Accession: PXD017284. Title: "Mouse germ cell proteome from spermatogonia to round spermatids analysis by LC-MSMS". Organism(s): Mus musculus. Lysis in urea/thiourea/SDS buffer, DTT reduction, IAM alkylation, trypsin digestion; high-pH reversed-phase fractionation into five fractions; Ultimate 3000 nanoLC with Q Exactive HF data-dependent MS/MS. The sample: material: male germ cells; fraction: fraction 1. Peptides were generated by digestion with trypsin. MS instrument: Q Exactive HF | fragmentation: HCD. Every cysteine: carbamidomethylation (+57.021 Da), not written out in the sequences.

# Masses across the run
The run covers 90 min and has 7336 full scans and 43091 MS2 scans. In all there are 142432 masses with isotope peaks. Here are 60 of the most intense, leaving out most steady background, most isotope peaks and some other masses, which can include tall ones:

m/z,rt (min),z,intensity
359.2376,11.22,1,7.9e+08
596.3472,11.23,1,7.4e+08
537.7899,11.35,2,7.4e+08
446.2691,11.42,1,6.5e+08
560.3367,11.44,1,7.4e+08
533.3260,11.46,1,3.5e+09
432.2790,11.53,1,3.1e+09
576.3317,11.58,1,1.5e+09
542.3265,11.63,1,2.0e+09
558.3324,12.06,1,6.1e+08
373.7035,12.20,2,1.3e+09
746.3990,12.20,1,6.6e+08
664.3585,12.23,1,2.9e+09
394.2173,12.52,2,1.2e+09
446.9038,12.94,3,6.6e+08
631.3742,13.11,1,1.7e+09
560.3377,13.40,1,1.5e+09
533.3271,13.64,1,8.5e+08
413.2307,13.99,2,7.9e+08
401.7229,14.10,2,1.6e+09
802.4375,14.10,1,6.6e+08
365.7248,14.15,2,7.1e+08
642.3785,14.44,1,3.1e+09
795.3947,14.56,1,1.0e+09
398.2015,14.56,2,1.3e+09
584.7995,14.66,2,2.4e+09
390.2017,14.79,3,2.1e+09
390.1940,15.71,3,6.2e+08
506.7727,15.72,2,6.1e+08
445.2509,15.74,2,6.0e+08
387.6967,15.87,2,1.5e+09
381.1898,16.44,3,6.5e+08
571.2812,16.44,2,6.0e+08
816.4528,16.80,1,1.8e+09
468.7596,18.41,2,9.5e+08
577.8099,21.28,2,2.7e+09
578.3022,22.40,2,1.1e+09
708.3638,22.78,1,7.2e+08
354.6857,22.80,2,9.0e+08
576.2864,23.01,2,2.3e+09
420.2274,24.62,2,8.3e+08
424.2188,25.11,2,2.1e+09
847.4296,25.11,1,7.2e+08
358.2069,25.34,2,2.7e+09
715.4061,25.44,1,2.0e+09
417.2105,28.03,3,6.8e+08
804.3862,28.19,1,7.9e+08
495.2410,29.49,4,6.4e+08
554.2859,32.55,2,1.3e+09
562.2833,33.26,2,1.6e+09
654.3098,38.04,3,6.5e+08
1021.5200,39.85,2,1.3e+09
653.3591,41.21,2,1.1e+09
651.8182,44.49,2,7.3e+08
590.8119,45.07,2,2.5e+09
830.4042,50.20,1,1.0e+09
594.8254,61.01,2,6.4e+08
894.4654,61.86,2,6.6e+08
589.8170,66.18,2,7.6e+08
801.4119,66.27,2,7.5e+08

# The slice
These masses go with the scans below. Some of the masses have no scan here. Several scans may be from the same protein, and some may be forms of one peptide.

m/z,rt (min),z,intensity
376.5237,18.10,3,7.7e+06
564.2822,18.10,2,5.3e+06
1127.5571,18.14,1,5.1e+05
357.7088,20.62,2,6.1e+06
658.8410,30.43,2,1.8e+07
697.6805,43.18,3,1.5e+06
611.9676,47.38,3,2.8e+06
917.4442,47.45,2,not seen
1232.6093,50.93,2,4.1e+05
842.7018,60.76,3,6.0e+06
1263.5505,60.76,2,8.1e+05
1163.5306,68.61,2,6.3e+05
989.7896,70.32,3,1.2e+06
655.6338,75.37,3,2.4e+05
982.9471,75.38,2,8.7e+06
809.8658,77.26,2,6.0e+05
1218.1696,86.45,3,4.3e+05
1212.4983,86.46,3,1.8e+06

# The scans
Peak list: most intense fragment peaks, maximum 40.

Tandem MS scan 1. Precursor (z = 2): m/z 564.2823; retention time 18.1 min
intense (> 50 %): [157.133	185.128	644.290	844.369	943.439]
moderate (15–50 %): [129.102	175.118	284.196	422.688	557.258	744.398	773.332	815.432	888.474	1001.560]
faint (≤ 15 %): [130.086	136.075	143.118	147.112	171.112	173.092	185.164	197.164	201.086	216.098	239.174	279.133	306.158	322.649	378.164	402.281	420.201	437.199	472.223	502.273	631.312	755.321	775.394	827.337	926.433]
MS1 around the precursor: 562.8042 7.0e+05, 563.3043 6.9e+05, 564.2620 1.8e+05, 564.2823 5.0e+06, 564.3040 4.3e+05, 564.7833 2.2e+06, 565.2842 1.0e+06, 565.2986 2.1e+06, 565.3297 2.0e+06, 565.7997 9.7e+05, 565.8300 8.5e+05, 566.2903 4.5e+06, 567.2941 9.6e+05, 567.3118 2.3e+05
Interpreted peaks:
ion	m/z
y1 +R	175.118
y2 +M	306.158
y3 +N	420.201
y4 +H	557.258
y5 +S	644.290
y5++	322.649
y6 +E	773.332
y7 +A	844.369
y7++	422.688
y8 +V	943.439
y8++	472.223
b2 +AL	185.128
b3 +V	284.196
y6-H2O	755.321
y6-H2O++	378.164
y7-NH3	827.337
a2	157.133
int VA-CO	143.118
int VA	171.112
int AE-CO	173.092
int AE	201.086
Best match: ALVAESHNMR
Confidence: 99%
Source protein: RNA polymerase-associated protein RTF1 homolog (Rtf1, A2AQ19)

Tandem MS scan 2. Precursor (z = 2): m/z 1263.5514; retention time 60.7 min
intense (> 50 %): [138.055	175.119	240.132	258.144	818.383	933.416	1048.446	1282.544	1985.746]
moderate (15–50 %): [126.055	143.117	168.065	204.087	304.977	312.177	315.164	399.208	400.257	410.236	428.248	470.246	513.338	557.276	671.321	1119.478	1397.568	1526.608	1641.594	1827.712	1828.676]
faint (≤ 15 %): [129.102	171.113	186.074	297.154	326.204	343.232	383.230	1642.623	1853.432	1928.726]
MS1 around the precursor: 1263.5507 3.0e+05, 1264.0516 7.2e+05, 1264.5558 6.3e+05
Interpreted peaks:
ion	m/z
y1 +R	175.119
y2 +H	312.177
y3 +S	399.208
y4 +A	470.246
y5 +S	557.276
y6 +N	671.321
y7 +F	818.383
y8 +D	933.416
y9 +D	1048.446
y10 +A	1119.478
y11 +Y	1282.544
y12 +D	1397.568
y13 +E	1526.608
y16 +GED	1827.712
y17 +T	1928.726
y18 +G	1985.746
b2 +IG	171.113
b3 +S	258.144
b5 +LG	428.248
b3-H2O	240.132
b5-H2O	410.236
a2	143.117
a5	400.257
int GSLG	315.164
Best match: IGSLGLGTGEDEDYADDFNSASHR
Confidence: 99%
Source protein: Centrosomal protein 43 (Cep43, Q66JX5)

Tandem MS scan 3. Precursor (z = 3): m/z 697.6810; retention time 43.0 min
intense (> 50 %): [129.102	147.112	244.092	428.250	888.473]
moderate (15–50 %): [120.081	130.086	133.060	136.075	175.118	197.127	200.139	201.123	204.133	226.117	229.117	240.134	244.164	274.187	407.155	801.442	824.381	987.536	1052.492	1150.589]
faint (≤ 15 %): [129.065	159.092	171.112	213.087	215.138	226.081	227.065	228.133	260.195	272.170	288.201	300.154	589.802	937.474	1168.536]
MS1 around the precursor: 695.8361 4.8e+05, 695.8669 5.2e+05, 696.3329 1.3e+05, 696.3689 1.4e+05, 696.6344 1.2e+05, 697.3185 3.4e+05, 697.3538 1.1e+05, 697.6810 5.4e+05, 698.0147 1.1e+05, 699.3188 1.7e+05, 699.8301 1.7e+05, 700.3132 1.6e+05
Interpreted peaks:
ion	m/z
y1 +K	147.112
y4 +PPS	428.250
y8	824.381
y9 +L	937.474
y10 +D	1052.492
y1-H2O	129.102
y1-NH3	130.086
b2-H2O	240.134
int GPA	226.117
int ALD	300.154
Best match: EKGPASVEGALDLSDGHPPSK
Confidence: 90%
Source protein: Centrosomal protein 43 (Cep43, Q66JX5)

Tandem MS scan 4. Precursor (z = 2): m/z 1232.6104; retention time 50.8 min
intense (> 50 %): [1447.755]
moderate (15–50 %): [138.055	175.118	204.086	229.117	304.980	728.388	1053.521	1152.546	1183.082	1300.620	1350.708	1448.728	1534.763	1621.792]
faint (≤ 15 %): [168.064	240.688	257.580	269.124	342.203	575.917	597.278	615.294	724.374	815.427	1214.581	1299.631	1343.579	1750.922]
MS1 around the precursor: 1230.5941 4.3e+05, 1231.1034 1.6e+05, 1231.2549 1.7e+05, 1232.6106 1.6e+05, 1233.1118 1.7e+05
Interpreted peaks:
ion	m/z
y6	728.388
y7 +S	815.427
y9 +TH	1053.521
y12 +PSI	1350.708
y13 +P	1447.755
y13++	724.374
y14 +S	1534.763
y15 +S	1621.792
y22++	1183.082
b2 +VE	229.117
b3 +L	342.203
b6 +ADS	615.294
b6-H2O	597.278
Best match: VELADSVESSPPSITHSPQNELK
Confidence: 99%
Source protein: Zinc finger protein 800 (Znf800, Q0VEE6)

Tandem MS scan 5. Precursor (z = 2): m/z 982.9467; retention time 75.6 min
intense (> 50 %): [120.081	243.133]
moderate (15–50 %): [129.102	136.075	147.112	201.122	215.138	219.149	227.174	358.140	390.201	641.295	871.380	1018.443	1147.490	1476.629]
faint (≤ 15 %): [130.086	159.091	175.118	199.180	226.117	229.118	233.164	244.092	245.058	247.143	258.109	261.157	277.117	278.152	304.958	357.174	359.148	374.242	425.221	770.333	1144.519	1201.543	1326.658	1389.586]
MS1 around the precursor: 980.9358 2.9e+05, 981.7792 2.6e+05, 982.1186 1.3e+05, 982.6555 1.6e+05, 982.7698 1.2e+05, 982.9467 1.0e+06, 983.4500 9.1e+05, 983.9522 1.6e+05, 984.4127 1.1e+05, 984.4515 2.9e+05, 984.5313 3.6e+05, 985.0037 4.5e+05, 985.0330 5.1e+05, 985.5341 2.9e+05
Interpreted peaks:
ion	m/z
y1 +K	147.112
y2 +M	278.152
y3 +F	425.221
y5 +SE	641.295
y6 +E	770.333
y7 +T	871.380
y8 +F	1018.443
y9 +E	1147.490
y11 +NQ	1389.586
y12 +S	1476.629
b2 +LE	243.133
b3 +F	390.201
y1-H2O	129.102
y1-NH3	130.086
a2	215.138
int FV-CO	219.149
int FV	247.143
int QE	258.109
int EF	277.117
immonium F	120.081
Best match: LEFVSNQEFTESEFMK
Confidence: 99%
Source protein: RNA polymerase-associated protein RTF1 homolog (Rtf1, A2AQ19)

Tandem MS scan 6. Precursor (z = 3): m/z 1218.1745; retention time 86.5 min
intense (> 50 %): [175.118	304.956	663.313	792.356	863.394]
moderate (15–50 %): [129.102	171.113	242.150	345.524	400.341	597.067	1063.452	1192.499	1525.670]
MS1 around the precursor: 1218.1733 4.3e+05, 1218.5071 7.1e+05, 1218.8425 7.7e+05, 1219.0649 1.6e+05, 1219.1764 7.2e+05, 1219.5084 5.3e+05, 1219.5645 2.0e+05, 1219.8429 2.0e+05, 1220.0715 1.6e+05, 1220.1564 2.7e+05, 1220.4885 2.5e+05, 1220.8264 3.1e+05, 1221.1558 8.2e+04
Interpreted peaks:
ion	m/z
y1 +R	175.118
y5	663.313
y6 +E	792.356
y7 +A	863.394
y10 +EEA	1192.499
b3 +AGI	242.150
int GI	171.113
Best match: AGIIEEMLEDTFESMDDQEEM(+15.99)EEAAEMEIDR selected as M+1
Confidence: 30%
Other contenders: AGIIEEM(+15.99)LEDTFESMDDQEEMEEAAEMEIDR selected as M+1 (confidence 15%); AGIIEEMLEDTFESM(+15.99)DDQEEMEEAAEMEIDR selected as M+1 (confidence 15%)
Same sequence; the site is what is uncertain.
Source protein: Charged multivesicular body protein 3 (Chmp3, Q9CQ10), if the peptide is right

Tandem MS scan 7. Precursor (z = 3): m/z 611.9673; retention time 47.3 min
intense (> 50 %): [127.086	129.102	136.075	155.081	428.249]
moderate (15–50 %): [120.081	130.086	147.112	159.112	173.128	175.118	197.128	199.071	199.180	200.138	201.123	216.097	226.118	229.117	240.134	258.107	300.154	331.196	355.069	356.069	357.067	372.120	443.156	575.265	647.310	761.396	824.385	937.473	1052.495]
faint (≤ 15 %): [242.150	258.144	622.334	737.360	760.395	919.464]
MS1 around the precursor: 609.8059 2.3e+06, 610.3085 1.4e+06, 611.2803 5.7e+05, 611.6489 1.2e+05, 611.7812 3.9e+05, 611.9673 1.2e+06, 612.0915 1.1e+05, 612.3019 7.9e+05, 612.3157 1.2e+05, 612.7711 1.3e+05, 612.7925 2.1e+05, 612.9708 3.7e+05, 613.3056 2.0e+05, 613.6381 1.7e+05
Against scan 3, the neutral mass is about 257.14 Da lighter. The peaks in common include scan 3's y1, y4, y8, y9 and y10.
Interpreted peaks:
ion	m/z
y1 +K	147.112
y3 +PS	331.196
y4 +P	428.249
y6 +GH	622.334
y7 +D	737.360
y8 +S	824.385
y9 +L	937.473
y10 +D	1052.495
b2 +GP	155.081
b3 +A	226.118
y1-H2O	129.102
y1-NH3	130.086
y9-H2O	919.464
a2	127.086
int LS-CO	173.128
int LS	201.123
int VE	229.117
int ASV-H2O	240.134
int GAL	242.150
int EGA	258.107
int ASV	258.144
int ALD	300.154
Best match: GPASVEGALDLSDGHPPSK
Confidence: 99%
Source protein: Centrosomal protein 43 (Cep43, Q66JX5)

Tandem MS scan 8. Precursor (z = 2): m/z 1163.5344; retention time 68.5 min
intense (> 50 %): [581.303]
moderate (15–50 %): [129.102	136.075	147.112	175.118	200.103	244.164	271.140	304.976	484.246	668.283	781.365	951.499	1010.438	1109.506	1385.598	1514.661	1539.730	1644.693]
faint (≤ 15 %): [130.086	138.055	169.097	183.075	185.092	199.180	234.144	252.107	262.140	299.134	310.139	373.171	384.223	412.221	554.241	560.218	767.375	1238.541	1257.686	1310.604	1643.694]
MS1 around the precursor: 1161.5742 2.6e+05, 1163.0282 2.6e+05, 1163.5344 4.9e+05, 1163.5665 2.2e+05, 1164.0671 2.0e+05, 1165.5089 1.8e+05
Interpreted peaks:
ion	m/z
y1 +K	147.112
y2 +D	262.140
y4 +YE	554.241
y5 +N	668.283
y6 +L	781.365
y8 +ND	1010.438
y9 +V	1109.506
y10 +E	1238.541
y11 +F	1385.598
y12 +E	1514.661
y13 +E	1643.694
b2 +AQ	200.103
b3 +A	271.140
y1-H2O	129.102
y1-NH3	130.086
y3-H2O	373.171
b2-NH3	183.075
int AP	169.097
int PS	185.092
int PSN	299.134
immonium Y	136.075
y13 13C	1644.693
Best match: AQAPSNLEEFEVNDLNYEDK selected as M+1
Confidence: 85%
Source protein: Separin (Espl1, P60330)

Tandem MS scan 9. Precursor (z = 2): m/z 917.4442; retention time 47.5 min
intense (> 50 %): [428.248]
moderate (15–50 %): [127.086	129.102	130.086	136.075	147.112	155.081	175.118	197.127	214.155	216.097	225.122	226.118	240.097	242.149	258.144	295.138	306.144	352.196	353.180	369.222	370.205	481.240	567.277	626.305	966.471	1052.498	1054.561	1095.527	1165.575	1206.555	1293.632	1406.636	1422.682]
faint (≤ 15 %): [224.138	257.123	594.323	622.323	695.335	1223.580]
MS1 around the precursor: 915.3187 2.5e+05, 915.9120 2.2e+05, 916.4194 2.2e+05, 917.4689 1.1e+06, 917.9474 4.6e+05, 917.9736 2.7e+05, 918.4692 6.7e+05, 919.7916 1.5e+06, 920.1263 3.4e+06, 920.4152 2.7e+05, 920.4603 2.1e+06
Same neutral mass as scan 7, at another charge and at about the same time. Shared peaks include that scan's b2, b3, y1, y4, y6 and y10.
Interpreted peaks:
ion	m/z
y1 +K	147.112
y4 +PPS	428.248
y6 +GH	622.323
y10	1052.498
y11 +L	1165.575
y13 +GA	1293.632
y14 +E	1422.682
b2 +GP	155.081
b3 +A	226.118
y1-H2O	129.102
y1-NH3	130.086
b4-H2O	295.138
a2	127.086
int GAL	242.149
int ASV	258.144
Best match: GPASVEGALDLSDGHPPSK
Confidence: 99%
Source protein: Centrosomal protein 43 (Cep43, Q66JX5)

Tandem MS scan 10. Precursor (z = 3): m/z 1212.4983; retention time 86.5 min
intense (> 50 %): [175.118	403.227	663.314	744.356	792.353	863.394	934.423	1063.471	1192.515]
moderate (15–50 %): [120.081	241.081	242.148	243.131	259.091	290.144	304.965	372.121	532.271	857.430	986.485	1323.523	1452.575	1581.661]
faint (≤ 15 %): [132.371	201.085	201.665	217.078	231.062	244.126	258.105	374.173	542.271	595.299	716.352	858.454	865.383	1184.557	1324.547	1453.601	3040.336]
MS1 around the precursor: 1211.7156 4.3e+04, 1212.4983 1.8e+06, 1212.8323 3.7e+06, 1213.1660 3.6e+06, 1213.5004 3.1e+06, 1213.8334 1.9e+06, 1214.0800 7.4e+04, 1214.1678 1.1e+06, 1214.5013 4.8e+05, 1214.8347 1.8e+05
Interpreted peaks:
ion	m/z
y1 +R	175.118
y2 +D	290.144
y3 +I	403.227
y4 +E	532.271
y5 +M	663.314
y6 +E	792.353
y7 +A	863.394
y8 +A	934.423
y9 +E	1063.471
y10 +E	1192.515
y12 +EM	1452.575
y13 +E	1581.661
b3 +AGI	242.148
b7	744.356
b8 +L	857.430
b9 +E	986.485
b6-H2O	595.299
b11-H2O	1184.557
int EA	201.085
int DD	231.062
int EE-H2O	241.081
int IE	243.131
int QE	258.105
int EE	259.091
int EML	374.173
immonium F	120.081
Best match: AGIIEEMLEDTFESMDDQEEMEEAAEMEIDR
Confidence: 99%
Source protein: Charged multivesicular body protein 3 (Chmp3, Q9CQ10)

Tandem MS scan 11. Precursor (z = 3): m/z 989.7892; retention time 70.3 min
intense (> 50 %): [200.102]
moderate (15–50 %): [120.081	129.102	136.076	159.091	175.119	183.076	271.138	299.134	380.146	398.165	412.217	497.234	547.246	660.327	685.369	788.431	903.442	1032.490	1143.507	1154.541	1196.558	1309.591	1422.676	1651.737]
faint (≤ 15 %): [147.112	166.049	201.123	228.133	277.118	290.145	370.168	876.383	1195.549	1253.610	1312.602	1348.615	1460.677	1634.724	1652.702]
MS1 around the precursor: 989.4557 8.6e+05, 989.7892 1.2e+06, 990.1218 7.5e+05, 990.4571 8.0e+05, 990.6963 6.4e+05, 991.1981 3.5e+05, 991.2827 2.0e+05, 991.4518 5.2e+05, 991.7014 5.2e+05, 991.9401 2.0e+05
Interpreted peaks:
ion	m/z
y1 +R	175.119
y2 +D	290.145
y4 +QE	547.246
y5 +L	660.327
y6 +K	788.431
y7 +D	903.442
y8 +E	1032.490
y9 +Y	1195.549
y10 +N	1309.591
y11 +L	1422.676
y13 +ND	1651.737
y22++	1348.615
b2 +AQ	200.102
b3 +A	271.138
y13-NH3	1634.724
b2-NH3	183.076
int NL	228.133
int EF	277.118
int PSN	299.134
int APSN	370.168
int PSNL	412.217
immonium F	120.081
immonium Y	136.076
y9 13C	1196.558
Best match: AQAPSNLEEFEVNDLNYEDKLQEDR selected as M+1
Confidence: 99%
Source protein: Separin (Espl1, P60330)

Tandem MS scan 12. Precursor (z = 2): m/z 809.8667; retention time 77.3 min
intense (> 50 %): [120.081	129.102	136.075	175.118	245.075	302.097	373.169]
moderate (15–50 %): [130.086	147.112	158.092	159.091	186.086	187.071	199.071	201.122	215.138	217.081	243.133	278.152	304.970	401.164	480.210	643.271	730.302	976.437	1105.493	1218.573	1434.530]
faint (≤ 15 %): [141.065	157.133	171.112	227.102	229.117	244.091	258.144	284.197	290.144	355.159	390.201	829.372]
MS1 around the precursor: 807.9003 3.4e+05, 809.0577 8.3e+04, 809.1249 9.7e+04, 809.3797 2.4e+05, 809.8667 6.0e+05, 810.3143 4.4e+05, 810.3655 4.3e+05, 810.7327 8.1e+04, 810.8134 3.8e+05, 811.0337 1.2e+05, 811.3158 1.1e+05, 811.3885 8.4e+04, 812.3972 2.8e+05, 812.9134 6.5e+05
Interpreted peaks:
ion	m/z
y1 +K	147.112
y2 +M	278.152
y4 +SD	480.210
y5 +Y	643.271
y6 +S	730.302
y7 +V	829.372
y8 +F	976.437
y9 +E	1105.493
y10 +I	1218.573
b2 +N(+0.98)E	245.075
b3 +G	302.097
b4 +V	401.164
y1-H2O	129.102
y1-NH3	130.086
a2	217.081
a4	373.169
int EG	187.071
int IE-CO	215.138
int IE	243.133
int IEF	390.201
immonium F	120.081
immonium Y	136.075
Best match: N(+0.98)EGVIEFVSYSDMK
Confidence: 98%
Source protein: Serine/arginine-rich splicing factor 4 (Srsf4, Q8VE97)

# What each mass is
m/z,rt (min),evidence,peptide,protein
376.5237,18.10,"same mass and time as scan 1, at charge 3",ALVAESHNMR,Rtf1
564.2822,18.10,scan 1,ALVAESHNMR,Rtf1
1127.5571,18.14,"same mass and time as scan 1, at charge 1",ALVAESHNMR,Rtf1
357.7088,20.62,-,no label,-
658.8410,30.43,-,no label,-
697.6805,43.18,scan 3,EKGPASVEGALDLSDGHPPSK,Cep43
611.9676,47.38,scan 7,GPASVEGALDLSDGHPPSK,Cep43
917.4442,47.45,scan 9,GPASVEGALDLSDGHPPSK,Cep43
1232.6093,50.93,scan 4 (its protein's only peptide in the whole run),VELADSVESSPPSITHSPQNELK,Znf800 (rests on one peptide)
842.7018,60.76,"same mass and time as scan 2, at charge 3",IGSLGLGTGEDEDYADDFNSASHR,Cep43
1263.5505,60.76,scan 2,IGSLGLGTGEDEDYADDFNSASHR,Cep43
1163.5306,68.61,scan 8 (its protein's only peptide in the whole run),AQAPSNLEEFEVNDLNYEDK selected as M+1,Espl1 (rests on one peptide)
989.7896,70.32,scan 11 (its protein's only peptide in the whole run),AQAPSNLEEFEVNDLNYEDKLQEDR selected as M+1,Espl1 (rests on one peptide)
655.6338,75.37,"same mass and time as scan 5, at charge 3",LEFVSNQEFTESEFMK,Rtf1
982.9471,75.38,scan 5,LEFVSNQEFTESEFMK,Rtf1
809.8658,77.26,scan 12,N(+0.98)EGVIEFVSYSDMK,Srsf4
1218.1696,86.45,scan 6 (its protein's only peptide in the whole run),AGIIEEMLEDTFESMDDQEEM(+15.99)EEAAEMEIDR selected as M+1 (only a guess),"Chmp3, if the peptide is right (rests on one peptide)"
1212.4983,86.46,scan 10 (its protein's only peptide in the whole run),AGIIEEMLEDTFESMDDQEEMEEAAEMEIDR,Chmp3 (rests on one peptide)

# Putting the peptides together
- Scans 1 and 5: 2 peptides of RNA polymerase-associated protein RTF1 homolog (Rtf1, A2AQ19). These scans cover residues 444-459 and 583-592 of its 715 residues.
- Scans 2, 3, 7 and 9: 3 peptides of Centrosomal protein 43 (Cep43, Q66JX5). These scans cover residues 139-159 and 324-347 of its 399 residues.
- Scans 8 and 11: 2 peptides of Separin (Espl1, P60330). These scans cover residues 698-722 of its 2118 residues.